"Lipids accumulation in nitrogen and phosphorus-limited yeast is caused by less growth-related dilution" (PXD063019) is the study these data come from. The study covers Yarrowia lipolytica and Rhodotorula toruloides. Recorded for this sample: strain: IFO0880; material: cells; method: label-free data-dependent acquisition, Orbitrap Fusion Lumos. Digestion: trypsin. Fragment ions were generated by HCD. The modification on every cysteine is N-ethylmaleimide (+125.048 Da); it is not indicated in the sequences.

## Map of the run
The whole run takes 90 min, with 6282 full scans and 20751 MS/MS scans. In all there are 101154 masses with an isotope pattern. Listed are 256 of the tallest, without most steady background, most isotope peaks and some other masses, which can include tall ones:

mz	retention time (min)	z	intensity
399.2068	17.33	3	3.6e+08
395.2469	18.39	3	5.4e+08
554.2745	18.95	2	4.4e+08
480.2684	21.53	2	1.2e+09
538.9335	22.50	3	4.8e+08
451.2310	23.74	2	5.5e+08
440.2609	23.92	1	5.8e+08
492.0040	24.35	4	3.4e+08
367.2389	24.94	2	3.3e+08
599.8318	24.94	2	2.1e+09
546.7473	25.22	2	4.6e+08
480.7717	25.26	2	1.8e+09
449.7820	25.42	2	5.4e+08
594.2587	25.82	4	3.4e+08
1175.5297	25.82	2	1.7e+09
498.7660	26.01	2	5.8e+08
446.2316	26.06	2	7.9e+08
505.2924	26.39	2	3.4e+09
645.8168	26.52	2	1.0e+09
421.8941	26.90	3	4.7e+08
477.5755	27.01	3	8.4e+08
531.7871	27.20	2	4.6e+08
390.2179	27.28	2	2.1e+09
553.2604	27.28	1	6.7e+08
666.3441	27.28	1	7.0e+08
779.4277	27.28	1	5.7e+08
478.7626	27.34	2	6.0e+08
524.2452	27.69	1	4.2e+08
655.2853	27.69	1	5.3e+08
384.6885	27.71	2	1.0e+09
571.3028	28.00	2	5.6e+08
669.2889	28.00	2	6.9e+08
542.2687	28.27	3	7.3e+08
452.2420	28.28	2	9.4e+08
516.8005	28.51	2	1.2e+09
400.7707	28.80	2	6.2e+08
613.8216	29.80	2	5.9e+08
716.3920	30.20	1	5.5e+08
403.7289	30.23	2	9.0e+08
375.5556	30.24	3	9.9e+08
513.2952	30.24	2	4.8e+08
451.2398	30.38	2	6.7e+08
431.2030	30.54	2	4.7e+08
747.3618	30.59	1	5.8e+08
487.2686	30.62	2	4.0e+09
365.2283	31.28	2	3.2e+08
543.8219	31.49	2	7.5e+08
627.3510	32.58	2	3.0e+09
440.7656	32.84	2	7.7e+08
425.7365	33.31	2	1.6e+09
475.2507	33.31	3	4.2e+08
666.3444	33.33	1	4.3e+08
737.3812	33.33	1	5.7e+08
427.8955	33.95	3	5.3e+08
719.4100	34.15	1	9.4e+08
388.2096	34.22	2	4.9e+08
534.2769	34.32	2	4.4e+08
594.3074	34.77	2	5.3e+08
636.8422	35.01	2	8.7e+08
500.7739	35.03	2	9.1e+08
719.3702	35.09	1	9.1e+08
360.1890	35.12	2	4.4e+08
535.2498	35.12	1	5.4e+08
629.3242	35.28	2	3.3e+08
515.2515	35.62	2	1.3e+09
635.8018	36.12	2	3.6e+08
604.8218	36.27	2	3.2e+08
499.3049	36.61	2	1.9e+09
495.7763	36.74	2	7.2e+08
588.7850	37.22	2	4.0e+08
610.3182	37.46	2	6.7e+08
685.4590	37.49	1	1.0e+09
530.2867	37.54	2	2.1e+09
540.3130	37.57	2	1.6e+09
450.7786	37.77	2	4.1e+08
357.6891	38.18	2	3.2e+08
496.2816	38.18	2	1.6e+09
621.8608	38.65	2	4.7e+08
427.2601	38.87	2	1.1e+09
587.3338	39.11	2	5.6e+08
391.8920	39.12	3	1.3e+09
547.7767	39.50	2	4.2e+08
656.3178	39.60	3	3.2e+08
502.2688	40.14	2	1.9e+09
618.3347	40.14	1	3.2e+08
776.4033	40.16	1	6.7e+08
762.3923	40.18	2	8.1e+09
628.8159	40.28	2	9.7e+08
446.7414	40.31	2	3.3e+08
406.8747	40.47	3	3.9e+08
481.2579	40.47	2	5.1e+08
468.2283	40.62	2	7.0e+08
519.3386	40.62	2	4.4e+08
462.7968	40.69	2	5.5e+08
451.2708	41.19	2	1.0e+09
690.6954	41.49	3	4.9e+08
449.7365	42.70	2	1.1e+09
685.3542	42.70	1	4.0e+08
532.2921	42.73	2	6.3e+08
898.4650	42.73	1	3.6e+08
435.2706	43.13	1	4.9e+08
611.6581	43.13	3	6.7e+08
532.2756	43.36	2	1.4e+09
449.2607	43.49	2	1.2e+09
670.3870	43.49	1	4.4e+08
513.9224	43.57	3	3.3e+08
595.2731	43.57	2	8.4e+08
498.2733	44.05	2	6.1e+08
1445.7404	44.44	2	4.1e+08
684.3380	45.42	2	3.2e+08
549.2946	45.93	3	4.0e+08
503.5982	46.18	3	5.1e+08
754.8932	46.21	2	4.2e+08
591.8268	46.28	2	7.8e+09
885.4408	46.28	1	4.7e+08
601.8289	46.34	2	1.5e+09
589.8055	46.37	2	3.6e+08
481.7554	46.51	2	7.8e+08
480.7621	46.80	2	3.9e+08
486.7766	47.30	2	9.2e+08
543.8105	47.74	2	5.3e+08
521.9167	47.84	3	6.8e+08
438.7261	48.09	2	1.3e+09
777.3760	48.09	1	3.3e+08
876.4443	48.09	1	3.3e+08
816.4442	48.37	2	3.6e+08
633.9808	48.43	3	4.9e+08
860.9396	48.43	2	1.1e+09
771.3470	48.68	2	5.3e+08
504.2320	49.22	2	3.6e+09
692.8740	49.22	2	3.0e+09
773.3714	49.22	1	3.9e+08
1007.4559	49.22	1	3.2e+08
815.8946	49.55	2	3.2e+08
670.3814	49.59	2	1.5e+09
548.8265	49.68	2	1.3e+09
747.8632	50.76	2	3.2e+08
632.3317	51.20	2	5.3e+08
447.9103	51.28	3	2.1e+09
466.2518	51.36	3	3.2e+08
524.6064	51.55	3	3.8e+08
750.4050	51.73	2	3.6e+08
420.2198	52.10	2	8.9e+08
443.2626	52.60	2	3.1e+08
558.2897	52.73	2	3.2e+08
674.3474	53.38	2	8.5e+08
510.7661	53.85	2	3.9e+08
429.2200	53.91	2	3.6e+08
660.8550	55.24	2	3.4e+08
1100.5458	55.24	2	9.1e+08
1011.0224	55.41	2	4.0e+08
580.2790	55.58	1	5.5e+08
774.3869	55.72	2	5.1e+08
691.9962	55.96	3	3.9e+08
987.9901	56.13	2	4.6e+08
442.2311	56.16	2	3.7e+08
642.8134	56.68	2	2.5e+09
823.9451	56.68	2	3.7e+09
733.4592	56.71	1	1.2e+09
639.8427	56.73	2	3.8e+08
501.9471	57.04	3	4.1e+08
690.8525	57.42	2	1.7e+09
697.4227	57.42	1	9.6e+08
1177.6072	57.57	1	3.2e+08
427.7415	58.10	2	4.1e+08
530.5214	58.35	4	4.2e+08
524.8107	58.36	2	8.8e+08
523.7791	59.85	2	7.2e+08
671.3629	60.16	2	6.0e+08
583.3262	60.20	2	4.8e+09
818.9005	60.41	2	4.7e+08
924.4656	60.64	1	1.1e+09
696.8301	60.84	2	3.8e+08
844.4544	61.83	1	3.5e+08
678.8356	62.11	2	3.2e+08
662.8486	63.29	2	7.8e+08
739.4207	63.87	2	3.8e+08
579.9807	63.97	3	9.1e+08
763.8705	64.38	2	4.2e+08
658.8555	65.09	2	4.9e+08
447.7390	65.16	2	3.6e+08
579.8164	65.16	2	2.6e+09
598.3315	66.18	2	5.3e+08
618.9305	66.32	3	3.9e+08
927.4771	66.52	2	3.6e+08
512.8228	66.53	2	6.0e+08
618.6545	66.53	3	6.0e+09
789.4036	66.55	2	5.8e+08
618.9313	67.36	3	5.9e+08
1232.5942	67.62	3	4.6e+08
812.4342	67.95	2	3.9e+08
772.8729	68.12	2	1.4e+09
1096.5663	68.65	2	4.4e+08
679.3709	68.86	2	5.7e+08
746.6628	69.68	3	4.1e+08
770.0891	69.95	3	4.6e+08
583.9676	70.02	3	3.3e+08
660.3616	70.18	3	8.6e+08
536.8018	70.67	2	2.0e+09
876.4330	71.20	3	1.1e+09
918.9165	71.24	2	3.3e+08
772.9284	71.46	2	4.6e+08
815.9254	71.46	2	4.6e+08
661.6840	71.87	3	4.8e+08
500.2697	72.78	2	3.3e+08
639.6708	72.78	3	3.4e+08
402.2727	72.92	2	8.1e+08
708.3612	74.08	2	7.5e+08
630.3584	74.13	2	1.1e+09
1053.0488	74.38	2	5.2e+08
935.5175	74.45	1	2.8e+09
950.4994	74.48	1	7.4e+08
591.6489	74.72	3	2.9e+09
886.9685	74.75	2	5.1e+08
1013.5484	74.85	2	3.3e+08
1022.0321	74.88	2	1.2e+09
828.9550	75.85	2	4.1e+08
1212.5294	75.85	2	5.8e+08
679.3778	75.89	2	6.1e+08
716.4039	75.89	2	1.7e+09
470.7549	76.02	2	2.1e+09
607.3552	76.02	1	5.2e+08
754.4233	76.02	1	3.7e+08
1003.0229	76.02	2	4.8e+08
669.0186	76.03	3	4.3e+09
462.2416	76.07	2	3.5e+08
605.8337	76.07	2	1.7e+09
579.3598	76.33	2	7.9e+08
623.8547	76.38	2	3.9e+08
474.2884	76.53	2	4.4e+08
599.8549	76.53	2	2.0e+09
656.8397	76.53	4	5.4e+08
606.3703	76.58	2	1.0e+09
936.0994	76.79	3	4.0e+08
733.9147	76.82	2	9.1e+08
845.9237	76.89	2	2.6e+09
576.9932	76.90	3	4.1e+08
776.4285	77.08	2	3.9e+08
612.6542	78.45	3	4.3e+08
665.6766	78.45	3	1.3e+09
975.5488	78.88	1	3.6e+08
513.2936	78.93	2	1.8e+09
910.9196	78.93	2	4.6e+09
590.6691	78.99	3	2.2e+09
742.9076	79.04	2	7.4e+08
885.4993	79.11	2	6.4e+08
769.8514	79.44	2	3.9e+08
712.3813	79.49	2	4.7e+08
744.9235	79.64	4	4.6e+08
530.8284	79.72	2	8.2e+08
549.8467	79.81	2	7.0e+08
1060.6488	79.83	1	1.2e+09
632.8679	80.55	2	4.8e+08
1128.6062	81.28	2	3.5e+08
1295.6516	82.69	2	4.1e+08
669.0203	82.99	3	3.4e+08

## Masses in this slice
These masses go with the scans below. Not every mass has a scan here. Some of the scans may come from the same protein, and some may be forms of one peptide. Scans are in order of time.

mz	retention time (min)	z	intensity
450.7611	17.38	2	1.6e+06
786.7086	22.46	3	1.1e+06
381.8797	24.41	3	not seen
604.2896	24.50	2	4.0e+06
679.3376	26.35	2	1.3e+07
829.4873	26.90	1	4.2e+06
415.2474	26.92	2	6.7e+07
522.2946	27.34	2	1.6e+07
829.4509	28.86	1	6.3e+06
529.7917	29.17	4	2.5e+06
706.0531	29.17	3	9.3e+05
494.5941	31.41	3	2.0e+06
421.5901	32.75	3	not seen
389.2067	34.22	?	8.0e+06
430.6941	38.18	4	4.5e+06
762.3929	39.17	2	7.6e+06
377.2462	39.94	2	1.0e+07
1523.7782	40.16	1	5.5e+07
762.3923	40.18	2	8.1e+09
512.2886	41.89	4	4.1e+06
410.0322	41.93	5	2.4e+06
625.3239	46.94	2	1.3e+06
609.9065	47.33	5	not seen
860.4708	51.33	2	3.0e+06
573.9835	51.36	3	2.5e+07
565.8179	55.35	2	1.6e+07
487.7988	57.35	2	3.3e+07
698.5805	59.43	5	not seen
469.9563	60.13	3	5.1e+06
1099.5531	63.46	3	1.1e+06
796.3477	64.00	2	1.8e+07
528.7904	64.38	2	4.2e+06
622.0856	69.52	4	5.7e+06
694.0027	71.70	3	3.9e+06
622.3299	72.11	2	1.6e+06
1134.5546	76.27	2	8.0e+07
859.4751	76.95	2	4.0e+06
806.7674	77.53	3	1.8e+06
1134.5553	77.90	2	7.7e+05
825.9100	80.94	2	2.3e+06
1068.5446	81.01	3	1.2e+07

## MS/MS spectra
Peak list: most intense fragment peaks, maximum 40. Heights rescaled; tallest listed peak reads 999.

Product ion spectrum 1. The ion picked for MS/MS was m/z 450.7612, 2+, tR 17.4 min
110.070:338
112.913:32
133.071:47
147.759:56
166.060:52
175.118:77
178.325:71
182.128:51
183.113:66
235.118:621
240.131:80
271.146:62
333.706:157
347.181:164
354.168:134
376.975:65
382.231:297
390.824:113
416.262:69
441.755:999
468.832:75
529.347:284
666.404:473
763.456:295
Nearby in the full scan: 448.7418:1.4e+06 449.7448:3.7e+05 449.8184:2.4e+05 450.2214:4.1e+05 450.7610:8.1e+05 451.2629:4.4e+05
Interpreted peaks:
m/z 175.118: y1 +R
m/z 416.262: y3 +LQ
m/z 529.347: y4 +L
m/z 666.404: y5 +H
m/z 333.706: y5^2
m/z 763.456: y6 +P
m/z 382.231: y6^2
m/z 235.118: b2 +HP
m/z 354.168: b3-18
m/z 441.755: p-18^2
m/z 110.070: immonium H
Likeliest peptide: HPHLLQR (prob. 0.99)

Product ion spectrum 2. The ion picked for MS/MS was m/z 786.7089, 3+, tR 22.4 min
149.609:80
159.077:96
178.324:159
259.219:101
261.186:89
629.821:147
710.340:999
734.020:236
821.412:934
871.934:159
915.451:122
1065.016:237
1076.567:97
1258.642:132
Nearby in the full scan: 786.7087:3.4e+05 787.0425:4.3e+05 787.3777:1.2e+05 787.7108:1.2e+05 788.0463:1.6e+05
Interpreted peaks:
m/z 1258.642: y13
m/z 629.821: y13^2
m/z 821.412: y17^2
m/z 871.934: y18^2 +T
m/z 915.451: y19^2 +S
m/z 1065.016: y22^2 +PSD
m/z 710.340: y22^3
m/z 734.020: y23^3 +A
m/z 159.077: b2 +SA
Likeliest peptide: SAAPSDSTPSAQPPASRPSGSTSSK (prob. 0.90)

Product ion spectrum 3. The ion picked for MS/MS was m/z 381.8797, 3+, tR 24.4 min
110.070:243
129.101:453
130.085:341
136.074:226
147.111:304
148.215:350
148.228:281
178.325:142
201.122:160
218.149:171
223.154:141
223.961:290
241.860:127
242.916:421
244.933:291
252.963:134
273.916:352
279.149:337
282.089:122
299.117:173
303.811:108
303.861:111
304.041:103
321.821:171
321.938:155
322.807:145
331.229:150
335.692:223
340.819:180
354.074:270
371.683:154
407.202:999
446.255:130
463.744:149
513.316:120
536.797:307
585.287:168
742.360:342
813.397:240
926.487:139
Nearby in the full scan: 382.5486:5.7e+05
Interpreted peaks:
m/z 147.111: y1 +K
m/z 218.149: y2 +A
m/z 331.229: y3 +L
m/z 446.255: y4 +D
m/z 536.797: y9^2
m/z 585.287: b5
m/z 813.397: b7 +LD
m/z 407.202: b7^2
m/z 926.487: b8 +L
m/z 463.744: b8^2
m/z 129.101: y1-18
m/z 130.085: y1-17
m/z 201.122: y2-17
m/z 110.070: immonium H
m/z 136.074: immonium Y
Likeliest peptide: AGYRHLDLAK (prob. 0.95)

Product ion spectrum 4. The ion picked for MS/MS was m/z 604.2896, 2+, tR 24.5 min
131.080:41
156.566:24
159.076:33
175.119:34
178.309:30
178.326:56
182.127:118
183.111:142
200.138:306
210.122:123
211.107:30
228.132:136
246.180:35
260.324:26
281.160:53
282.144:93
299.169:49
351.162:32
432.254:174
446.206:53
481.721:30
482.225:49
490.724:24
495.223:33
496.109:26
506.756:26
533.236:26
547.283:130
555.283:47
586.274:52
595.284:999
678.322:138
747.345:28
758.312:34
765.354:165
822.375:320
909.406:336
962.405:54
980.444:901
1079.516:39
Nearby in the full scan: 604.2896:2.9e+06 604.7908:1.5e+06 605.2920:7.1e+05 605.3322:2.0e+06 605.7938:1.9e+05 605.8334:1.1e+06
Interpreted peaks:
m/z 175.119: y1 +R
m/z 432.254: y4 +GTV
m/z 547.283: y5 +D
m/z 678.322: y6 +M
m/z 765.354: y7 +S
m/z 822.375: y8 +G
m/z 909.406: y9 +S
m/z 980.444: y10 +A
m/z 490.724: y10^2
m/z 1079.516: y11 +V
m/z 228.132: b2 +QV
m/z 299.169: b3 +A
m/z 747.345: y7-18
m/z 446.206: y9-18^2
m/z 481.721: y10-18^2
m/z 210.122: b2-18
m/z 211.107: b2-17
m/z 281.160: b3-18
m/z 282.144: b3-17
m/z 758.312: b8-18
m/z 200.138: a2
m/z 595.284: p-18^2
m/z 131.080: internal AS-28
m/z 159.076: internal AS
Likeliest peptide: QVASGSMDGTVR (prob. 0.99)

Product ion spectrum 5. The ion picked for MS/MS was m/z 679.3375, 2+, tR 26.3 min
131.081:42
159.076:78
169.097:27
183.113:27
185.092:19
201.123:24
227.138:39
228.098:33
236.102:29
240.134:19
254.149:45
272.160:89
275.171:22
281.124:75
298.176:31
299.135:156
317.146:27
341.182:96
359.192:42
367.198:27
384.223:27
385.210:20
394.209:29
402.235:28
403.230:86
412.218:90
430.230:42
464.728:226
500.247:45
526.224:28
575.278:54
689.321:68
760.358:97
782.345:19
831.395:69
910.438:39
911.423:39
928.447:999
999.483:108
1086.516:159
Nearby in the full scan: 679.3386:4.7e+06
Interpreted peaks: -
Likeliest peptide: not identified

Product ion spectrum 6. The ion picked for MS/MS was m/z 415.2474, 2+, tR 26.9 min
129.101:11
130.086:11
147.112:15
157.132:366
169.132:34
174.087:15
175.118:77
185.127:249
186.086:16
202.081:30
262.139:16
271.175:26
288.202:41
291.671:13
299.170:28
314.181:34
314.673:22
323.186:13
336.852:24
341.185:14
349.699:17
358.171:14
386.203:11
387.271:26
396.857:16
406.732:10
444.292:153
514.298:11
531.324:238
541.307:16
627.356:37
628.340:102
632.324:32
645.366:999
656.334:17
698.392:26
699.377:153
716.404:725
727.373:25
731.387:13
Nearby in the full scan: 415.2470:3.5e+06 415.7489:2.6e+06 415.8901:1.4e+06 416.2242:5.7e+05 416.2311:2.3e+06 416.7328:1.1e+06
Interpreted peaks:
m/z 175.118: y1 +R
m/z 288.202: y2 +L
m/z 387.271: y3 +V
m/z 444.292: y4 +G
m/z 531.324: y5 +S
m/z 645.366: y6 +N
m/z 323.186: y6^2
m/z 716.404: y7 +A
m/z 185.127: b2 +IA
m/z 299.170: b3 +N
m/z 386.203: b4 +S
m/z 514.298: y5-17
m/z 627.356: y6-18
m/z 628.340: y6-17
m/z 314.181: y6-18^2
m/z 314.673: y6-17^2
m/z 698.392: y7-18
m/z 699.377: y7-17
m/z 349.699: y7-18^2
m/z 157.132: a2
m/z 271.175: a3
m/z 406.732: p-17^2
m/z 174.087: internal NS-28
m/z 186.086: internal AN
m/z 202.081: internal NS
m/z 358.171: internal NSGV
Likeliest peptide: IANSGVLR (prob. 0.99)

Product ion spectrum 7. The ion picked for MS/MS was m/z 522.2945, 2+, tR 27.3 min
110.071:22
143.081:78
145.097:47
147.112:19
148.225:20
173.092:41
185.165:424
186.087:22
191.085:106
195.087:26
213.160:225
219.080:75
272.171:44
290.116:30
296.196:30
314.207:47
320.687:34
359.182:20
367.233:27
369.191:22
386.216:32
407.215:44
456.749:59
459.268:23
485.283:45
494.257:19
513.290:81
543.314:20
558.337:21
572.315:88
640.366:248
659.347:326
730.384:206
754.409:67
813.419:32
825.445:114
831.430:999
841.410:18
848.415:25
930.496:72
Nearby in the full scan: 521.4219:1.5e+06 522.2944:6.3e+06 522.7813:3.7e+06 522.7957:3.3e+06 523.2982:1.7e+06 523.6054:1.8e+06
Interpreted peaks:
m/z 272.171: y2 +PR
m/z 386.216: y3 +N
m/z 485.283: y4 +V
m/z 572.315: y5 +S
m/z 659.347: y6 +S
m/z 730.384: y7 +A
m/z 831.430: y8 +T
m/z 930.496: y9 +V
m/z 213.160: b2 +IV
m/z 314.207: b3 +T
m/z 369.191: y3-17
m/z 813.419: y8-18
m/z 407.215: y8-18^2
m/z 456.749: y9-18^2
m/z 296.196: b3-18
m/z 367.233: b4-18
m/z 640.366: b7-18
m/z 754.409: b8-18
m/z 185.165: a2
m/z 513.290: p-18^2
m/z 145.097: internal TA-28
m/z 173.092: internal TA
Likeliest peptide: IVTASSVNPR (prob. 0.99)

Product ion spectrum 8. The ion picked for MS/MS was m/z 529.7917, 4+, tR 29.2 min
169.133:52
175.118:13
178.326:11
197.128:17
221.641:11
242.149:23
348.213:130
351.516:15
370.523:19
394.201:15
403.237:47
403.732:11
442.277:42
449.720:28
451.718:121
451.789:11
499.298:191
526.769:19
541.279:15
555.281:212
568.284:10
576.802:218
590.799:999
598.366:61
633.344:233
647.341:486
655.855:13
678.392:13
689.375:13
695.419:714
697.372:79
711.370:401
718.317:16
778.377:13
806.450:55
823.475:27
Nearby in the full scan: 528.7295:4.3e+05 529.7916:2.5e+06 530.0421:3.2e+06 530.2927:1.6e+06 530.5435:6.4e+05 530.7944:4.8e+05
Interpreted peaks:
m/z 175.118: y1 +R
m/z 442.277: y4 +PVA
m/z 221.641: y4^2
m/z 499.298: y5 +G
m/z 598.366: y6 +V
m/z 695.419: y7 +P
m/z 348.213: y7^2
m/z 823.475: y8 +Q
m/z 526.769: b11^2
m/z 351.516: b11^3
m/z 555.281: b12^2 +G
m/z 370.523: b12^3
m/z 590.799: b13^2 +A
m/z 394.201: b13^3
m/z 647.341: b14^2 +I
m/z 711.370: b15^2 +Q
m/z 678.392: y7-17
m/z 806.450: y8-17
m/z 403.732: y8-17^2
m/z 169.133: internal PV-28
m/z 197.128: internal PV
m/z 242.149: internal IQ
Likeliest peptide: RGRPSAQQGGGGAIQPVGPVAR (prob. 0.90)

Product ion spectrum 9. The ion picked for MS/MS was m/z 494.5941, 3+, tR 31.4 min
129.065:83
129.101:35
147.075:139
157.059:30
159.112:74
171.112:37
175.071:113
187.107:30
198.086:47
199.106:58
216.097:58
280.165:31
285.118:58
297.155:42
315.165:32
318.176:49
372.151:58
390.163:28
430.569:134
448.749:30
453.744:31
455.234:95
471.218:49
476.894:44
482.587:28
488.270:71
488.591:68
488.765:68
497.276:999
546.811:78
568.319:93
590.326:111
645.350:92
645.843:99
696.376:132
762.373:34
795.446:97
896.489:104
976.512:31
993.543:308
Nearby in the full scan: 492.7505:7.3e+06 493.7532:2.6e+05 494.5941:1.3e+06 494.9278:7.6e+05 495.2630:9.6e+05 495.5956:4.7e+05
Interpreted peaks:
m/z 318.176: y3 +NGK
m/z 455.234: y4 +H
m/z 568.319: y5 +L
m/z 696.376: y6 +Q
m/z 795.446: y7 +V
m/z 896.489: y8 +T
m/z 448.749: y8^2
m/z 993.543: y9 +P
m/z 497.276: y9^2
m/z 546.811: y10^2 +V
m/z 590.326: y11^2 +S
m/z 175.071: b2 +SS
m/z 390.163: b4 +QS
m/z 129.101: y1-18
m/z 187.107: y2-17
m/z 976.512: y9-17
m/z 488.270: y9-18^2
m/z 488.765: y9-17^2
m/z 645.350: y12-18^2
m/z 645.843: y12-17^2
m/z 157.059: b2-18
m/z 285.118: b3-18
m/z 372.151: b4-18
m/z 471.218: b5-18
m/z 147.075: a2
m/z 488.591: p-18^3
m/z 171.112: internal PT-28
m/z 198.086: internal SQ-18
m/z 199.106: internal PT
m/z 216.097: internal SQ
m/z 297.155: internal QSV-18
m/z 315.165: internal QSV
Likeliest peptide: SSQSVPTVQLHNGK (prob. 0.99)

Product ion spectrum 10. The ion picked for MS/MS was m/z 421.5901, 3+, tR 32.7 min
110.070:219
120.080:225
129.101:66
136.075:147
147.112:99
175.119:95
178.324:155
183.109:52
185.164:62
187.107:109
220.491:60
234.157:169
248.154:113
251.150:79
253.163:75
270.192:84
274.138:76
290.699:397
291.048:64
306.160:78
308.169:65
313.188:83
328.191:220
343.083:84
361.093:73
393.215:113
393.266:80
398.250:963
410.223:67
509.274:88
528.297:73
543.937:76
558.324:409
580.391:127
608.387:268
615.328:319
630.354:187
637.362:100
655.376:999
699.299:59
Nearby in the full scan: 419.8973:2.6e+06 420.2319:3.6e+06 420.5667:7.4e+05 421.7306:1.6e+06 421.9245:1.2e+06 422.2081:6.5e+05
Interpreted peaks:
m/z 147.112: y1 +K
m/z 558.324: y6
m/z 655.376: y7 +P
m/z 328.191: y7^2
m/z 270.192: b2 +LR
m/z 398.250: b3 +Q
m/z 248.154: b4^2 +P
m/z 608.387: b5 +L
m/z 129.101: y1-18
m/z 637.362: y7-18
m/z 253.163: b2-17
m/z 580.391: a5
m/z 509.274: internal PPSGVA
Likeliest peptide: LRQPLPPSGVAK (prob. 0.99)

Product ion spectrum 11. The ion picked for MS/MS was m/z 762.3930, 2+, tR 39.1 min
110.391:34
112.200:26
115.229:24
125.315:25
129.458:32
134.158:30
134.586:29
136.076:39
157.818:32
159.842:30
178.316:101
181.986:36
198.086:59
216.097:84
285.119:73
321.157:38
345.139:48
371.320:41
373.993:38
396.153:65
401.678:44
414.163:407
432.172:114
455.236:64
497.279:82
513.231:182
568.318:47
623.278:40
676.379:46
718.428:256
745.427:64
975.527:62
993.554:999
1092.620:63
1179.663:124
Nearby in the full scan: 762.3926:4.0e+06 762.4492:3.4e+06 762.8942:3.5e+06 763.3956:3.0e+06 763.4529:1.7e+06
Relative to scan 9, this peptide measures about 42.01 Da heavier. Shared peaks include scan 9's y4, y5, y9 and y9^2. Moved by the same mass: scan 9's b4 to 432.172.
Interpreted peaks:
m/z 455.236: y4
m/z 568.318: y5 +L
m/z 993.554: y9
m/z 497.279: y9^2
m/z 1092.620: y10 +V
m/z 1179.663: y11 +S
m/z 345.139: b3 +(+42.01)-SSQ
m/z 432.172: b4 +S
m/z 975.527: y9-18
m/z 414.163: b4-18
m/z 513.231: b5-18
m/z 198.086: internal SQ-18
m/z 216.097: internal SQ
m/z 676.379: internal PTVQLH
Likeliest peptide: (+42.01)-SSQSVPTVQLHNGK (prob. 0.90)

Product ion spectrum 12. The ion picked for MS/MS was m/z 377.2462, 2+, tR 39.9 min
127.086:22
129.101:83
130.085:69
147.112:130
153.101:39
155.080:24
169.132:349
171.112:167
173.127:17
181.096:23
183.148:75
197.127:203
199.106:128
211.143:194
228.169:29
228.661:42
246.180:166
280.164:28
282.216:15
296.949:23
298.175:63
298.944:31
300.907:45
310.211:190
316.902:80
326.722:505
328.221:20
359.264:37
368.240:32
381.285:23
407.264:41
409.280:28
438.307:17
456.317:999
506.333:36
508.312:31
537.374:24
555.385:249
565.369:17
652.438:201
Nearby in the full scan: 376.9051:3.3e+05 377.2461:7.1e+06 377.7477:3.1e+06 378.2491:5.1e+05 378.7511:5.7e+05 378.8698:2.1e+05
Interpreted peaks:
m/z 147.112: y1 +K
m/z 246.180: y2 +V
m/z 359.264: y3 +L
m/z 456.317: y4 +P
m/z 228.661: y4^2
m/z 555.385: y5 +V
m/z 652.438: y6 +P
m/z 326.722: y6^2
m/z 199.106: b2 +TP
m/z 298.175: b3 +V
m/z 508.312: b5 +PL
m/z 129.101: y1-18
m/z 130.085: y1-17
m/z 228.169: y2-18
m/z 438.307: y4-18
m/z 181.096: b2-18
m/z 280.164: b3-18
m/z 171.112: a2
m/z 368.240: p-18^2
m/z 169.132: internal PV-28
m/z 183.148: internal PL-28
m/z 197.127: internal PV
m/z 211.143: internal PL
m/z 310.211: internal VPL
m/z 407.264: internal PVPL
m/z 409.280: internal VPLV
m/z 506.333: internal PVPLV
Likeliest peptide: TPVPLVK (prob. 0.99)

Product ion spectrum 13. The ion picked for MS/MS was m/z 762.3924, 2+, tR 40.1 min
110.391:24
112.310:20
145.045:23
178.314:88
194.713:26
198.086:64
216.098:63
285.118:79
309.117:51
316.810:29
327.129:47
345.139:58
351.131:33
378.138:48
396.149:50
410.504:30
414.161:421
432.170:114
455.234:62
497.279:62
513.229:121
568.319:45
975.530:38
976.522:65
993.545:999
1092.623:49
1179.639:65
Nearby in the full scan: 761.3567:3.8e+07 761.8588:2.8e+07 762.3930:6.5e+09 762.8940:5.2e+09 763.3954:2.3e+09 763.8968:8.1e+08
Same precursor as scan 11. The peaks in common include scan 11's b3, b4, y4, y5, y9, y9^2, y10 and y11.
Interpreted peaks:
m/z 455.234: y4
m/z 568.319: y5 +L
m/z 993.545: y9
m/z 497.279: y9^2
m/z 1092.623: y10 +V
m/z 1179.639: y11 +S
m/z 345.139: b3 +(+42.01)-SSQ
m/z 432.170: b4 +S
m/z 975.530: y9-18
m/z 976.522: y9-17
m/z 327.129: b3-18
m/z 414.161: b4-18
m/z 513.229: b5-18
m/z 198.086: internal SQ-18
m/z 216.098: internal SQ
Likeliest peptide: (+42.01)-SSQSVPTVQLHNGK (prob. 0.90)

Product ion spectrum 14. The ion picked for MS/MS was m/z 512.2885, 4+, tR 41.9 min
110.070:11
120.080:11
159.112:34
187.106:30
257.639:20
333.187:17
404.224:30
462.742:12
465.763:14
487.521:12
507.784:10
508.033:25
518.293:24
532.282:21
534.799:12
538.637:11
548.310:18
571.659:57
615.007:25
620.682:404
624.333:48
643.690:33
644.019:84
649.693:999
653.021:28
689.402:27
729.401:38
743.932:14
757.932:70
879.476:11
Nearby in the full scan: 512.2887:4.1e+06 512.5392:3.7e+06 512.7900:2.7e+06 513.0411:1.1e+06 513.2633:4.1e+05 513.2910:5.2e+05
Interpreted peaks:
m/z 333.187: y3 +GTR
m/z 404.224: y4 +A
m/z 532.282: y5 +Q
m/z 879.476: y8 +PLH
m/z 518.293: y9^2 +R
m/z 624.333: y11^2 +PD
m/z 729.401: y13^2 +PL
m/z 538.637: y14^3 +R
m/z 571.659: y15^3 +V
m/z 620.682: y16^3 +F
m/z 465.763: y16^4
m/z 649.693: y17^3 +S
m/z 487.521: y17^4
m/z 187.106: b2 +VS
m/z 689.402: b12^2
m/z 757.932: b13^2 +H
m/z 548.310: b14^3 +Q
m/z 257.639: y5-18^2
m/z 159.112: a2
m/z 507.784: p-18^4
m/z 508.033: p-17^4
m/z 110.070: immonium H
m/z 120.080: immonium F
Likeliest peptide: VSFVRPLPDRPLHQAGTR (prob. 0.99)

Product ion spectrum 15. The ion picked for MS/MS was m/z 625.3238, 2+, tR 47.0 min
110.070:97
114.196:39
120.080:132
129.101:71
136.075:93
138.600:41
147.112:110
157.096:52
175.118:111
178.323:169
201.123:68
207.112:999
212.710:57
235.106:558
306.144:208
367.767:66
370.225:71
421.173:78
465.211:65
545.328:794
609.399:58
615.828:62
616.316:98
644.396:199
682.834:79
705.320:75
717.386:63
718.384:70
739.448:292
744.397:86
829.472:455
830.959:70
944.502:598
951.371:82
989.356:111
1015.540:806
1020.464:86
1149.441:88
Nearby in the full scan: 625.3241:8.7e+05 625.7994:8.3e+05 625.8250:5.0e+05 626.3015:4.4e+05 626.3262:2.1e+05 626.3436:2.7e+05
Interpreted peaks:
m/z 147.112: y1 +K
m/z 545.328: y5
m/z 644.396: y6 +V
m/z 829.472: y8 +GQ
m/z 944.502: y9 +D
m/z 1015.540: y10 +A
m/z 235.106: b2 +SF
m/z 306.144: b3 +A
m/z 421.173: b4 +D
m/z 705.320: b7 +GQV
m/z 129.101: y1-18
m/z 207.112: a2
m/z 616.316: p-18^2
m/z 120.080: immonium F
Likeliest peptide: SFADGQVPSTLK (prob. 0.99)

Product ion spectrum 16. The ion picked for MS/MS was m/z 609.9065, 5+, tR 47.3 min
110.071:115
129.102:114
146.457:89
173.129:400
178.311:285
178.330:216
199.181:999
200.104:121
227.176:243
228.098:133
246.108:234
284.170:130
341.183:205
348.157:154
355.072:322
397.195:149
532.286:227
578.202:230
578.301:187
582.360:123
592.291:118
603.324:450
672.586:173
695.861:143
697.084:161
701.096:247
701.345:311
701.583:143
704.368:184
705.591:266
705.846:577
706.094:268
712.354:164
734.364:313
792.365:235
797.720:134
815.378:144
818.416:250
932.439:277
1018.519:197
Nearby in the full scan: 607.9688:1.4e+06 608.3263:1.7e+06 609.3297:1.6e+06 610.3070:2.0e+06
Interpreted peaks: -
Likeliest peptide: not identified

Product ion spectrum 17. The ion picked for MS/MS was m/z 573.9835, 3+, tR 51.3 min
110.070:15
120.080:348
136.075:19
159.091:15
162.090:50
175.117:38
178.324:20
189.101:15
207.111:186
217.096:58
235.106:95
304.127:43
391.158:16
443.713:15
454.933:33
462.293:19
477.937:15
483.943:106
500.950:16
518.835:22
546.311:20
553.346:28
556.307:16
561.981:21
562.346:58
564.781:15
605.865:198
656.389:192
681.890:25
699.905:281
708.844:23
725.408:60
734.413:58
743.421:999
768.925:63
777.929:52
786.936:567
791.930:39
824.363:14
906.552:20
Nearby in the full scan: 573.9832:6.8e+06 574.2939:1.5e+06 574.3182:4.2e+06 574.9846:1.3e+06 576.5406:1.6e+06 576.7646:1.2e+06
Interpreted peaks:
m/z 175.117: y1 +R
m/z 553.346: y5
m/z 462.293: y8^2 +TLR
m/z 518.835: y9^2 +I
m/z 562.346: y10^2 +S
m/z 605.865: y11^2 +S
m/z 656.389: y12^2 +T
m/z 699.905: y13^2 +S
m/z 743.421: y14^2 +S
m/z 786.936: y15^2 +S
m/z 235.106: b2 +FS
m/z 906.552: y8-17
m/z 734.413: y14-18^2
m/z 777.929: y15-18^2
m/z 217.096: b2-18
m/z 304.127: b3-18
m/z 391.158: b4-18
m/z 207.111: a2
m/z 120.080: immonium F
Likeliest peptide: FSSSTSSITLRPIPAR (prob. 0.99)

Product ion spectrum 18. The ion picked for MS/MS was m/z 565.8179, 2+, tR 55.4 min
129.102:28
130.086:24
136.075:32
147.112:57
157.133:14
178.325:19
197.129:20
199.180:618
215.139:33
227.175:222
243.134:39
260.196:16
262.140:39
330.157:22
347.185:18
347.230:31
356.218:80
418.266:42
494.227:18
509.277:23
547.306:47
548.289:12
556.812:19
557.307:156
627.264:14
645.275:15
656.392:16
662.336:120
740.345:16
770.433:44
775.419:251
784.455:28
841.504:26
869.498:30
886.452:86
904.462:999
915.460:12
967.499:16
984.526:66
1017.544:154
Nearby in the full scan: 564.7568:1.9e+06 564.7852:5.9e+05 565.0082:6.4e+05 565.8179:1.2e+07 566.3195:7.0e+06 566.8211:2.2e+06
Interpreted peaks:
m/z 147.112: y1 +K
m/z 260.196: y2 +I
m/z 347.230: y3 +S
m/z 418.266: y4 +A
m/z 547.306: y5 +E
m/z 662.336: y6 +D
m/z 775.419: y7 +L
m/z 904.462: y8 +Q(+0.98)
m/z 1017.544: y9 +I
m/z 509.277: y9^2
m/z 227.175: b2 +II
m/z 356.218: b3 +Q(+0.98)
m/z 984.526: b9
m/z 129.102: y1-18
m/z 130.086: y1-17
m/z 886.452: y8-18
m/z 967.499: b9-17
m/z 199.180: a2
m/z 556.812: p-18^2
m/z 557.307: p-17^2
m/z 215.139: internal IQ(+0.98)-28
m/z 243.134: internal IQ(+0.98)
Likeliest peptide: IIQ(+0.98)LDEASIK (prob. 0.99)

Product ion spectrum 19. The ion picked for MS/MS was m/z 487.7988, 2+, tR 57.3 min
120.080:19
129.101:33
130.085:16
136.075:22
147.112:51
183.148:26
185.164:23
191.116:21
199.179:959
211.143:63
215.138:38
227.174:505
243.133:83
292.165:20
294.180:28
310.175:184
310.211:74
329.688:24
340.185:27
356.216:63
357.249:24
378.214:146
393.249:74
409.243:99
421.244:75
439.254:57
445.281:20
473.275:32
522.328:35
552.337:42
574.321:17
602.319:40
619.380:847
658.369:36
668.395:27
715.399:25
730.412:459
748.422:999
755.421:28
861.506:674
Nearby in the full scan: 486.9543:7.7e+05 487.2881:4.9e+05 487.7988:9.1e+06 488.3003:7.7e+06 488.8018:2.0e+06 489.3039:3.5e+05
Interpreted peaks:
m/z 147.112: y1 +K
m/z 310.175: y2 +Y
m/z 409.243: y3 +V
m/z 522.328: y4 +L
m/z 619.380: y5 +P
m/z 748.422: y6 +E
m/z 861.506: y7 +L
m/z 227.174: b2 +IL
m/z 356.216: b3 +E
m/z 129.101: y1-18
m/z 130.085: y1-17
m/z 292.165: y2-18
m/z 730.412: y6-18
m/z 199.179: a2
m/z 183.148: internal PL-28
m/z 211.143: internal PL
m/z 215.138: internal LE-28
m/z 243.133: internal LE
m/z 310.211: internal PLV
m/z 340.185: internal LEP
m/z 439.254: internal EPLV
m/z 473.275: internal PLVY
m/z 136.075: immonium Y
Likeliest peptide: ILEPLVYK (prob. 0.99)

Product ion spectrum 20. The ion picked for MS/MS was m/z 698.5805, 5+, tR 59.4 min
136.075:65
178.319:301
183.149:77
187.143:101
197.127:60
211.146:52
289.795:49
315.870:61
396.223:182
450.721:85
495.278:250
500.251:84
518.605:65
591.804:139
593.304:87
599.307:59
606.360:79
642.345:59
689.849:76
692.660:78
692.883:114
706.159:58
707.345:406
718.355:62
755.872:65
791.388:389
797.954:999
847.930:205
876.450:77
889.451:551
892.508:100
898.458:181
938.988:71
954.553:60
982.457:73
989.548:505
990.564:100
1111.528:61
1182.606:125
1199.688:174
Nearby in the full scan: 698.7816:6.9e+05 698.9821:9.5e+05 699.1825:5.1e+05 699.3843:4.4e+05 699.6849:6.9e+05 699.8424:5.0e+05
Interpreted peaks:
m/z 989.548: y9
m/z 495.278: y9^2
m/z 1199.688: y11 +PL
m/z 692.883: y13^2 +GQ
m/z 797.954: y15^2 +PL
m/z 954.553: y18^2 +LTV
m/z 642.345: b7
m/z 707.345: b14^2
m/z 755.872: b15^2 +P
m/z 791.388: b16^2 +A
m/z 847.930: b17^2 +L
m/z 898.458: b18^2 +T
m/z 599.307: b18^3
m/z 889.451: b9-18
m/z 938.988: b19-18^2
m/z 197.127: internal VP
m/z 396.223: internal NPAL
m/z 606.360: internal PLGQPL
Likeliest peptide: TGAIEAVQHPHASNPALTVPLGQPLPPPPNRPSK (prob. 0.90)

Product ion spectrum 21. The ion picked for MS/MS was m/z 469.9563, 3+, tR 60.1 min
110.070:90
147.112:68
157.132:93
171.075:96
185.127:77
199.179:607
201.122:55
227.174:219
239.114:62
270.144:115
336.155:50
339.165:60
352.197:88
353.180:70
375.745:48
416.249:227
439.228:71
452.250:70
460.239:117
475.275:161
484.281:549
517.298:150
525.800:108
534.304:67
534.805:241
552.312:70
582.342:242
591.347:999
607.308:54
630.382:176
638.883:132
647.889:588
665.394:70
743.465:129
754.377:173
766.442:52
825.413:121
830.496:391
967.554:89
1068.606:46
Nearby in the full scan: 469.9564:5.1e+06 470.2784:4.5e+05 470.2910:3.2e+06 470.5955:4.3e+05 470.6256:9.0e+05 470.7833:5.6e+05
Interpreted peaks:
m/z 147.112: y1 +K
m/z 416.249: y4 +PTA
m/z 517.298: y5 +T
m/z 630.382: y6 +L
m/z 743.465: y7 +L
m/z 830.496: y8 +S
m/z 967.554: y9 +H
m/z 484.281: y9^2
m/z 1068.606: y10 +T
m/z 534.805: y10^2
m/z 591.347: y11^2 +L
m/z 647.889: y12^2 +L
m/z 227.174: b2 +LL
m/z 665.394: b6
m/z 201.122: y2-17
m/z 475.275: y9-18^2
m/z 525.800: y10-18^2
m/z 582.342: y11-18^2
m/z 638.883: y12-18^2
m/z 199.179: a2
m/z 239.114: internal TH
m/z 270.144: internal PTA
m/z 352.197: internal LTH
m/z 439.228: internal LTHS
m/z 110.070: immonium H
Likeliest peptide: LLLTHSLLTPTAK (prob. 0.99)
Probably co-isolated: IAFFPTDK (2+, m/z 469.75): b2 185.127, y4 460.239, y5 607.308, y6 754.377, y7 825.413

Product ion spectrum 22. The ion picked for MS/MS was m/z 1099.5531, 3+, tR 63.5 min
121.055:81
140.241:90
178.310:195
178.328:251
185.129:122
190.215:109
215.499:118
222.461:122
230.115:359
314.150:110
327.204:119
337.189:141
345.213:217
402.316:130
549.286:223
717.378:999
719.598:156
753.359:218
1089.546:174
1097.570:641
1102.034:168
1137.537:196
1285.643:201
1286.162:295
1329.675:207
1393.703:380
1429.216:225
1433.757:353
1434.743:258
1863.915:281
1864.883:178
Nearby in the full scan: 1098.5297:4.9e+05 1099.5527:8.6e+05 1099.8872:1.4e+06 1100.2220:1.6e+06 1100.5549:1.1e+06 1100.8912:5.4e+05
Interpreted peaks:
m/z 345.213: y3 +PTK
m/z 1097.570: y10
m/z 549.286: y10^2
m/z 1433.757: y14
m/z 717.378: y14^2
m/z 1285.643: y25^2
m/z 185.129: b2 +LA
m/z 327.204: b4 +AA
m/z 1863.915: b20
m/z 337.189: internal AAPP
Likeliest peptide: LAAANAGASPYPAHPFGQAAPPAAPPQPAFDPTK (prob. 0.60) or other (prob. 0.40)

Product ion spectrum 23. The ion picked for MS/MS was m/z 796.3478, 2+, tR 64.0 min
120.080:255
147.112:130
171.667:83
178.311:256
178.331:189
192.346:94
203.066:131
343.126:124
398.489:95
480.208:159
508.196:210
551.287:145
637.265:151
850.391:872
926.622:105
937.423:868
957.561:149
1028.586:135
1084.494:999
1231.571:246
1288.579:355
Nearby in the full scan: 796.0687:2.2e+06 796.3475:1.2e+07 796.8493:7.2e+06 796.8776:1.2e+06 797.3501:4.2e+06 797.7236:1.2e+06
Interpreted peaks:
m/z 147.112: y1 +K
m/z 551.287: y5
m/z 850.391: y8 +PSD
m/z 937.423: y9 +S
m/z 1084.494: y10 +F
m/z 1231.571: y11 +F
m/z 1288.579: y12 +G
m/z 203.066: b2 +SD
m/z 508.196: b5 +TGF
m/z 343.126: b4-18
m/z 637.265: b6-18
m/z 480.208: a5
m/z 120.080: immonium F
Likeliest peptide: SDTGFFSPSDAAFDK (prob. 0.99)

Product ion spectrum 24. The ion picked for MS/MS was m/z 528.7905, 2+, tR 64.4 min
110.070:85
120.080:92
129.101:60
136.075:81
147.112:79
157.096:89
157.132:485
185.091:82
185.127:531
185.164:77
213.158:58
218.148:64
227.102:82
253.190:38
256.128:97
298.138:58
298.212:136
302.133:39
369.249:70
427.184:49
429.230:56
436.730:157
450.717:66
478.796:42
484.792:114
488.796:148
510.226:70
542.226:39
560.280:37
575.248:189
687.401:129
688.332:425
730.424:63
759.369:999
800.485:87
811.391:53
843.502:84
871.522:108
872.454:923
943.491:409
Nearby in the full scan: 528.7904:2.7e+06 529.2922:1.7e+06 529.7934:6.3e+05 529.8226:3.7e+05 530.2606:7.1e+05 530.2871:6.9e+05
Interpreted peaks:
m/z 147.112: y1 +K
m/z 218.148: y2 +A
m/z 575.248: y4 +CE
m/z 688.332: y5 +I
m/z 759.369: y6 +A
m/z 872.454: y7 +I
m/z 436.730: y7^2
m/z 943.491: y8 +A
m/z 185.127: b2 +LA
m/z 298.212: b3 +I
m/z 369.249: b4 +A
m/z 129.101: y1-18
m/z 157.132: a2
m/z 542.226: internal AICE
Likeliest peptide: LAIAICEAK (prob. 0.99)

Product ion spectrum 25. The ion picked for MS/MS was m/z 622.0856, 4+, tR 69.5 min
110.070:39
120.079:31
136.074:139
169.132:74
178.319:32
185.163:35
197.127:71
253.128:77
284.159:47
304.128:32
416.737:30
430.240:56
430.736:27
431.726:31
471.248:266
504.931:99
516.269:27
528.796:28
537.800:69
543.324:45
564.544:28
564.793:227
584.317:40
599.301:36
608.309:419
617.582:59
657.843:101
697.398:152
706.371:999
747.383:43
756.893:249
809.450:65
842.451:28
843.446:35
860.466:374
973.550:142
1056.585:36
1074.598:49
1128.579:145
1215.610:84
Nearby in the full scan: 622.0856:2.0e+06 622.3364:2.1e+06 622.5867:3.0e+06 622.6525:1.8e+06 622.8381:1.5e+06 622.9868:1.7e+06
Interpreted peaks:
m/z 430.240: y4
m/z 543.324: y5 +L
m/z 843.446: y7 +HY
m/z 516.269: y9^2 +ST
m/z 1128.579: y10 +P
m/z 564.793: y10^2
m/z 1215.610: y11 +S
m/z 608.309: y11^2
m/z 657.843: y12^2 +V
m/z 706.371: y13^2 +P
m/z 471.248: y13^3
m/z 756.893: y14^2 +T
m/z 504.931: y14^3
m/z 584.317: b5
m/z 697.398: b6 +L
m/z 860.466: b7 +Y
m/z 430.736: b7^2
m/z 973.550: b8 +I
m/z 1074.598: b9 +T
m/z 537.800: b9^2
m/z 599.301: y11-18^2
m/z 842.451: b7-18
m/z 1056.585: b9-18
m/z 528.796: b9-18^2
m/z 185.163: a2
m/z 617.582: p-18^4
m/z 169.132: internal PV-28
m/z 197.127: internal PV
m/z 284.159: internal PVS
m/z 110.070: immonium H
m/z 120.079: immonium F
m/z 136.074: immonium Y
Likeliest peptide: IVHSFLYITPVSPSTHYLSPAR (prob. 0.99)

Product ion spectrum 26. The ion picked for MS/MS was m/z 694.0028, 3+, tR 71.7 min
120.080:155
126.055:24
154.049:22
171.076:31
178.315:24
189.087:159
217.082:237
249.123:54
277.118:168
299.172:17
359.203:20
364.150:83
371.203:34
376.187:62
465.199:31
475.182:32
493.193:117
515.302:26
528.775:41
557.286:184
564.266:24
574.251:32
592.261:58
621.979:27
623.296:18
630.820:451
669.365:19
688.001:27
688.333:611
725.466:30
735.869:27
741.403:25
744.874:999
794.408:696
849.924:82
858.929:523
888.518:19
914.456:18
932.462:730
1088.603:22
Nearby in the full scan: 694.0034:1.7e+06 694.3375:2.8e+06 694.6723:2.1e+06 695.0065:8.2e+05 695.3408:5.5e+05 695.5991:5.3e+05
Interpreted peaks:
m/z 359.203: y3 +PSR
m/z 515.302: y4 +R
m/z 741.403: y6 +PE
m/z 371.203: y6^2
m/z 528.775: y9^2 +SVE
m/z 557.286: y10^2 +G
m/z 630.820: y11^2 +F
m/z 688.333: y12^2 +D
m/z 744.874: y13^2 +L
m/z 794.408: y14^2 +V
m/z 858.929: y15^2 +E
m/z 932.462: y16^2 +F
m/z 621.979: y16^3
m/z 217.082: b2 +SE
m/z 364.150: b3 +F
m/z 493.193: b4 +E
m/z 592.261: b5 +V
m/z 735.869: y13-18^2
m/z 849.924: y15-18^2
m/z 475.182: b4-18
m/z 574.251: b5-18
m/z 189.087: a2
m/z 465.199: a4
m/z 564.266: a5
m/z 688.001: p-18^3
m/z 249.123: internal EF-28
m/z 277.118: internal EF
m/z 376.187: internal FEV
m/z 120.080: immonium F
Likeliest peptide: SEFEVLDFGSVEPERPSR (prob. 0.99)

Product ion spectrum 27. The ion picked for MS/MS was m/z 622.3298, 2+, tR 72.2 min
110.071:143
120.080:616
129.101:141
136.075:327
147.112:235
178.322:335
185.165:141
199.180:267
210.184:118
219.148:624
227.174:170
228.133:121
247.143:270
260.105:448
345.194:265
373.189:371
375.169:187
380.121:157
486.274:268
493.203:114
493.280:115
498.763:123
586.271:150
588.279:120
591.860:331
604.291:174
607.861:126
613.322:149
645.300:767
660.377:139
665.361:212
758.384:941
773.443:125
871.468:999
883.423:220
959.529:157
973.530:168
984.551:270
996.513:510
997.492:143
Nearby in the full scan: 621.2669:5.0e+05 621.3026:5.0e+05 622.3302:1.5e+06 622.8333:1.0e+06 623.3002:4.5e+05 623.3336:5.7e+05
Interpreted peaks:
m/z 147.112: y1 +K
m/z 375.169: y2 +C
m/z 588.279: y5 +GGV
m/z 645.300: y6 +G
m/z 758.384: y7 +L
m/z 871.468: y8 +I
m/z 984.551: y9 +I
m/z 260.105: b3 +AGM
m/z 373.189: b4 +I
m/z 486.274: b5 +I
m/z 129.101: y1-18
m/z 345.194: a4
m/z 613.322: p-18^2
m/z 199.180: internal II-28
m/z 227.174: internal II
m/z 228.133: internal LGG
Likeliest peptide: AGMIILGGGVCK (prob. 0.99)

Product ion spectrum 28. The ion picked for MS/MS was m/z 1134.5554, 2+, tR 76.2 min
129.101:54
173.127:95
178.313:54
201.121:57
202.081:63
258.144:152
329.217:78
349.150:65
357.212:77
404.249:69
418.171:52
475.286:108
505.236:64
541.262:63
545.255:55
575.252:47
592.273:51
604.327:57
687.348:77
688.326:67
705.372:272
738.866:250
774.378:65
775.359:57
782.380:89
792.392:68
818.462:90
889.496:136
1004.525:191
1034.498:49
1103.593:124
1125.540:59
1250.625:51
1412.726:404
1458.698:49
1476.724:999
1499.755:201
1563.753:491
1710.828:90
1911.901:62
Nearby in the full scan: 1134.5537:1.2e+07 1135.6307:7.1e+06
Interpreted peaks:
m/z 404.249: y4
m/z 475.286: y5 +A
m/z 604.327: y6 +E
m/z 705.372: y7 +T
m/z 818.462: y8 +I
m/z 889.496: y9 +A
m/z 1004.525: y10 +D
m/z 1103.593: y11 +V
m/z 1250.625: y12 +M(+15.99)
m/z 1476.724: y14 +PE
m/z 738.866: y14^2
m/z 782.380: y15^2 +S
m/z 1710.828: y16 +F
m/z 1911.901: y18 +SN
m/z 1034.498: y20^2 +GV
m/z 201.121: b2 +SI
m/z 258.144: b3 +G
m/z 357.212: b4 +V
m/z 792.392: b8
m/z 1563.753: b15
m/z 129.101: y1-18
m/z 1412.726: y14-64
m/z 1458.698: y14-18
m/z 1499.755: y15-64
m/z 541.262: b6-17
m/z 687.348: b7-18
m/z 688.326: b7-17
m/z 774.378: b8-18
m/z 775.359: b8-17
m/z 173.127: a2
m/z 329.217: a4
m/z 1125.540: p-18^2
m/z 202.081: internal SN
m/z 349.150: internal SNF
Likeliest peptide: SIGVSNFSPEM(+15.99)VDAITEATGVK (prob. 0.99)

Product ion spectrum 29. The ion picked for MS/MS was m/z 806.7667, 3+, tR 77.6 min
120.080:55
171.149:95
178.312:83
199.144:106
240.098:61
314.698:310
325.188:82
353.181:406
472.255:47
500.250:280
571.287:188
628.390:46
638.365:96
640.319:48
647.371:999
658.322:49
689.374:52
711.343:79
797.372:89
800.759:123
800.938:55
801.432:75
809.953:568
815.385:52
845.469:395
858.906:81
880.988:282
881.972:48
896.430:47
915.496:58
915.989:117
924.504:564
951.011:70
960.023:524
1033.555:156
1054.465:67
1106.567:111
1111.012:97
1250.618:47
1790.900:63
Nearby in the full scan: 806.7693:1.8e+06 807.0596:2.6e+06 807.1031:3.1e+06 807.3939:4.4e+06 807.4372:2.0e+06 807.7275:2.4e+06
Interpreted peaks:
m/z 628.390: y5
m/z 314.698: y5^2
m/z 647.371: y11^2
m/z 809.953: y14^2 +PID
m/z 845.469: y15^2 +A
m/z 880.988: y16^2 +A
m/z 924.504: y17^2 +S
m/z 960.023: y18^2 +A
m/z 1033.555: y19^2 +F
m/z 689.374: y19^3
m/z 240.098: b2 +(-17.03)-QQ
m/z 353.181: b3 +L
m/z 500.250: b4 +F
m/z 571.287: b5 +A
m/z 658.322: b6 +S
m/z 1790.900: b17
m/z 638.365: y11-18^2
m/z 801.432: y14-17^2
m/z 915.496: y17-18^2
m/z 915.989: y17-17^2
m/z 951.011: y18-18^2
m/z 711.343: b7-18
m/z 325.188: a3
m/z 472.255: a4
m/z 800.759: p-18^3
m/z 120.080: immonium F
Likeliest peptide: (-17.03)-QQLFASAAPIDPLSRPDLRPSR (prob. 0.90)

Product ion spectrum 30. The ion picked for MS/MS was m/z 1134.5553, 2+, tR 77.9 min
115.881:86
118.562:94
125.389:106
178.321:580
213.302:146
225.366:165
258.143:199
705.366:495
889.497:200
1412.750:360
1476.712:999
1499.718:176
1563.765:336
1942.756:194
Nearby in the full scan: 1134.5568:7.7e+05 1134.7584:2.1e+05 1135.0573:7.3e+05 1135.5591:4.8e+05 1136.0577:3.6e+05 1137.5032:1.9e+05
Same precursor as scan 28, but 2 min later. Shared peaks include scan 28's b3, b15, y9 and y14.
Interpreted peaks:
m/z 889.497: y9
m/z 1476.712: y14
m/z 258.143: b3 +SIG
m/z 705.366: b7
m/z 1563.765: b15
Likeliest peptide: SIGVSNFSPEM(+15.99)VDAITEATGVK (prob. 0.60) or other (prob. 0.40)

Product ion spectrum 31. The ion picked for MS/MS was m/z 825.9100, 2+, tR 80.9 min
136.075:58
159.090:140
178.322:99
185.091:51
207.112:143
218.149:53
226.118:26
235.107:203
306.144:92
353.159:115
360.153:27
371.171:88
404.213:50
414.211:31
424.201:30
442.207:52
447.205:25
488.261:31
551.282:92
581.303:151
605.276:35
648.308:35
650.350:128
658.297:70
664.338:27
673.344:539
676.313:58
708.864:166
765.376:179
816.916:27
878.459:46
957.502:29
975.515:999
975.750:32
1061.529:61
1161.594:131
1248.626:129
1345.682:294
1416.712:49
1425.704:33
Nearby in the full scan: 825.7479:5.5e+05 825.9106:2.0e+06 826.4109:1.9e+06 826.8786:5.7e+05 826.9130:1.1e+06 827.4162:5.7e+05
Interpreted peaks:
m/z 218.149: y2 +AK
m/z 404.213: y4 +GE
m/z 551.282: y5 +F
m/z 650.350: y6 +V
m/z 765.376: y7 +D
m/z 878.459: y8 +I
m/z 975.515: y9 +P
m/z 488.261: y9^2
m/z 1161.594: y10 +W
m/z 581.303: y10^2
m/z 1248.626: y11 +S
m/z 1345.682: y12 +P
m/z 673.344: y12^2
m/z 1416.712: y13 +A
m/z 708.864: y13^2
m/z 235.107: b2 +AY
m/z 306.144: b3 +A
m/z 676.313: b6 +PSW
m/z 957.502: y9-18
m/z 664.338: y12-18^2
m/z 658.297: b6-18
m/z 207.112: a2
m/z 816.916: p-18^2
m/z 185.091: internal PS
m/z 353.159: internal PSW-18
m/z 371.171: internal PSW
m/z 442.207: internal APSW
m/z 136.075: immonium Y
m/z 159.090: immonium W
Likeliest peptide: AYAPSWPIDVFGEAK (prob. 0.99)

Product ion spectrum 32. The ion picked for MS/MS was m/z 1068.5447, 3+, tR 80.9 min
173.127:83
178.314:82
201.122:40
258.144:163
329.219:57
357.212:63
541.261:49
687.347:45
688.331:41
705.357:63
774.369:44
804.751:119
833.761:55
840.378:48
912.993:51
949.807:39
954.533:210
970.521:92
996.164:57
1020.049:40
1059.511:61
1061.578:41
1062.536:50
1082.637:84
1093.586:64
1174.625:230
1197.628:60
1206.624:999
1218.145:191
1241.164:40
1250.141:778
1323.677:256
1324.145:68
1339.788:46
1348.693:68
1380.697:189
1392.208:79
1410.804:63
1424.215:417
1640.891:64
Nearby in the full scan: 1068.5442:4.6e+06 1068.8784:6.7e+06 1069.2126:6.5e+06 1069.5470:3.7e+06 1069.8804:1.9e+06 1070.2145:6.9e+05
Relative to scan 28, the neutral mass is about 935.52 Da heavier. Shared peaks include that scan's b2, b3 and b4. Moved by the same mass, divided by the ion's charge: scan 28's y4 to 1339.788 (y12 here), y5 to 1410.804 (y13 here), y7 to 1640.891 (y15 here), y14^2 to 1206.624 (y22^2 here), y15^2 to 1250.141 (y23^2 here).
Interpreted peaks:
m/z 954.533: y8
m/z 1082.637: y9 +K
m/z 1339.788: y12 +TGV
m/z 1410.804: y13 +A
m/z 1640.891: y15 +TE
m/z 970.521: y18^2 +DAI
m/z 1020.049: y19^2 +V
m/z 1093.586: y20^2 +M(+15.99)
m/z 1206.624: y22^2 +PE
m/z 1250.141: y23^2 +S
m/z 1323.677: y24^2 +F
m/z 1380.697: y25^2 +N
m/z 1424.215: y26^2 +S
m/z 201.122: b2 +SI
m/z 258.144: b3 +G
m/z 357.212: b4 +V
m/z 705.357: b7 +SNF
m/z 1061.578: y20-64^2
m/z 1174.625: y22-64^2
m/z 1197.628: y22-18^2
m/z 1218.145: y23-64^2
m/z 1348.693: y25-64^2
m/z 1392.208: y26-64^2
m/z 541.261: b6-17
m/z 687.347: b7-18
m/z 688.331: b7-17
m/z 774.369: b8-18
m/z 173.127: a2
m/z 329.219: a4
m/z 1062.536: p-18^3
Likeliest peptide: SIGVSNFSPEM(+15.99)VDAITEATGVKPVVNQIER (prob. 0.99)

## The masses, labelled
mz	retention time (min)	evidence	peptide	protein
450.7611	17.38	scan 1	HPHLLQR	Xylose reductase (A0A0K3CLY8)
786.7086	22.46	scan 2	SAAPSDSTPSAQPPASRPSGSTSSK	Uncharacterized protein (A0A0K3C7R3)
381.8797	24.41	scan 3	AGYRHLDLAK	Xylose reductase (A0A0K3CLY8)
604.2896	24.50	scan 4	QVASGSMDGTVR	BY PROTMAP: gi|647401527|emb|CDR47830.1| RHTO0S15e02520g1_1 [Rhodosporidium toruloides] (A0A0K3CEP0)
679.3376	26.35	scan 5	unassigned	-
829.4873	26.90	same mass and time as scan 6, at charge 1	IANSGVLR	Xylose reductase (A0A0K3CLY8)
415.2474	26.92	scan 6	IANSGVLR	Xylose reductase (A0A0K3CLY8)
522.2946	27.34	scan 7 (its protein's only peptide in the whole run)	IVTASSVNPR	DUF952 domain protein (A0A0K3CCK0) (rests on one peptide)
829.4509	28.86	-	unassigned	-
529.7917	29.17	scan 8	RGRPSAQQGGGGAIQPVGPVAR	Protein SMG7 (A0A2T0A0E0)
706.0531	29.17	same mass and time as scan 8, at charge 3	RGRPSAQQGGGGAIQPVGPVAR	Protein SMG7 (A0A2T0A0E0)
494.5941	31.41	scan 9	SSQSVPTVQLHNGK	Xylose reductase (A0A0K3CLY8)
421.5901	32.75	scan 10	LRQPLPPSGVAK	FGENESH: predicted gene_2.420 protein (A0A0K3CA39)
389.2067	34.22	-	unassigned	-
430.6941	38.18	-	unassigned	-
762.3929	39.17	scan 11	(+42.01)-SSQSVPTVQLHNGK	Xylose reductase (A0A0K3CLY8)
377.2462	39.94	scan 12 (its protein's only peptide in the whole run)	TPVPLVK	Probable acetate kinase (A0A0K3C947) (rests on one peptide)
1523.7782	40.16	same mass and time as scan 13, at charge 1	(+42.01)-SSQSVPTVQLHNGK	Xylose reductase (A0A0K3CLY8)
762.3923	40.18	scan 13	(+42.01)-SSQSVPTVQLHNGK	Xylose reductase (A0A0K3CLY8)
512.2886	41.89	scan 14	VSFVRPLPDRPLHQAGTR	Uncharacterized protein (A0A0K3C7R3)
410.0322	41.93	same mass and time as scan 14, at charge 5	VSFVRPLPDRPLHQAGTR	Uncharacterized protein (A0A0K3C7R3)
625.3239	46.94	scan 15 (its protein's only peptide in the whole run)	SFADGQVPSTLK	DUF7729 domain-containing protein (A0A0K3CSH2) (rests on one peptide)
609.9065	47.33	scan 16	unassigned	-
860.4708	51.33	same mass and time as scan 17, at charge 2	FSSSTSSITLRPIPAR	SMC hinge domain-containing protein (A0A0K3CSK1)
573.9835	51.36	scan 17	FSSSTSSITLRPIPAR	SMC hinge domain-containing protein (A0A0K3CSK1)
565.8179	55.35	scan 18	IIQ(+0.98)LDEASIK	Xylose reductase (A0A0K3CLY8)
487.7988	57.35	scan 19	ILEPLVYK	von Willebrand factor, type A domain containing protein (A0A2S9ZZF7)
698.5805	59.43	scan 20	TGAIEAVQHPHASNPALTVPLGQPLPPPPNRPSK	FGENESH: predicted gene_2.420 protein (A0A0K3CA39)
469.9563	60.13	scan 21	LLLTHSLLTPTAK	Methyltransferase domain-containing protein (A0A0K3CFT1)
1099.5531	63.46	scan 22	LAAANAGASPYPAHPFGQAAPPAAPPQPAFDPTK (uncertain)	von Willebrand factor, type A domain containing protein (A0A2S9ZZF7), if the peptide is right
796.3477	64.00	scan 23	SDTGFFSPSDAAFDK	Methyltransferase domain-containing protein (A0A0K3CFT1)
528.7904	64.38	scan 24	LAIAICEAK	SMC hinge domain-containing protein (A0A0K3CSK1)
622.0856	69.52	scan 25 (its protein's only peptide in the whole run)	IVHSFLYITPVSPSTHYLSPAR	Uncharacterized protein (A0A2S9ZW12) (rests on one peptide)
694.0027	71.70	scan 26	SEFEVLDFGSVEPERPSR	BY PROTMAP: gi|647401527|emb|CDR47830.1| RHTO0S15e02520g1_1 [Rhodosporidium toruloides] (A0A0K3CEP0)
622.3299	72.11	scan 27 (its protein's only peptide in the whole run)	AGMIILGGGVCK	deoxyhypusine synthase (A0A0K3CSD5) (rests on one peptide)
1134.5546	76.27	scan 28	SIGVSNFSPEM(+15.99)VDAITEATGVK	Xylose reductase (A0A0K3CLY8)
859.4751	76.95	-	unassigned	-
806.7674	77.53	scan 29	(-17.03)-QQLFASAAPIDPLSRPDLRPSR	Protein SMG7 (A0A2T0A0E0)
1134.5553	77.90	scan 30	SIGVSNFSPEM(+15.99)VDAITEATGVK (uncertain)	Xylose reductase (A0A0K3CLY8), if the peptide is right
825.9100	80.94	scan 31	AYAPSWPIDVFGEAK	Xylose reductase (A0A0K3CLY8)
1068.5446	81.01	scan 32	SIGVSNFSPEM(+15.99)VDAITEATGVKPVVNQIER	Xylose reductase (A0A0K3CLY8)

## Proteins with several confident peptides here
- Scans 1, 3, 6, 9, 11, 13, 18, 28, 31 and 32: 8 peptides of Xylose reductase (FGENESH: predicted gene_11.74, A0A0K3CLY8). These scans cover residues 2-15, 42-51, 63-70, 161-197, 274-283 and 301-315 of its 326 residues. Scan 30 may belong here too.
- Scans 2 and 14: 2 peptides of Uncharacterized protein (FGENESH: predicted gene_1.381, A0A0K3C7R3). These scans cover residues 107-131 and 211-228 of its 444 residues.
- Scans 4 and 26: 2 peptides of BY PROTMAP: gi|647401527|emb|CDR47830.1| RHTO0S15e02520g1_1 [Rhodosporidium toruloides] (FGENESH: predicted gene_7.430, A0A0K3CEP0). These scans cover residues 823-834 and 953-970 of its 1125 residues.
- Scans 8 and 29: 2 peptides of Protein SMG7 (AAT19DRAFT_10346, A0A2T0A0E0). These scans cover residues 151-172 and 825-846 of its 1038 residues.
- Scans 10 and 20: 2 peptides of FGENESH: predicted gene_2.420 protein (FGENESH: predicted gene_2.420, A0A0K3CA39). These scans cover residues 2-35 and 335-346 of its 861 residues.
- Scans 17 and 24: 2 peptides of SMC hinge domain-containing protein (FGENESH: predicted gene_18.27, A0A0K3CSK1). These scans cover residues 108-123 and 429-437 of its 1171 residues.
- Scans 21 and 23: 2 peptides of Methyltransferase domain-containing protein (FGENESH: predicted gene_6.210, A0A0K3CFT1). These scans cover residues 167-179 and 188-202 of its 254 residues.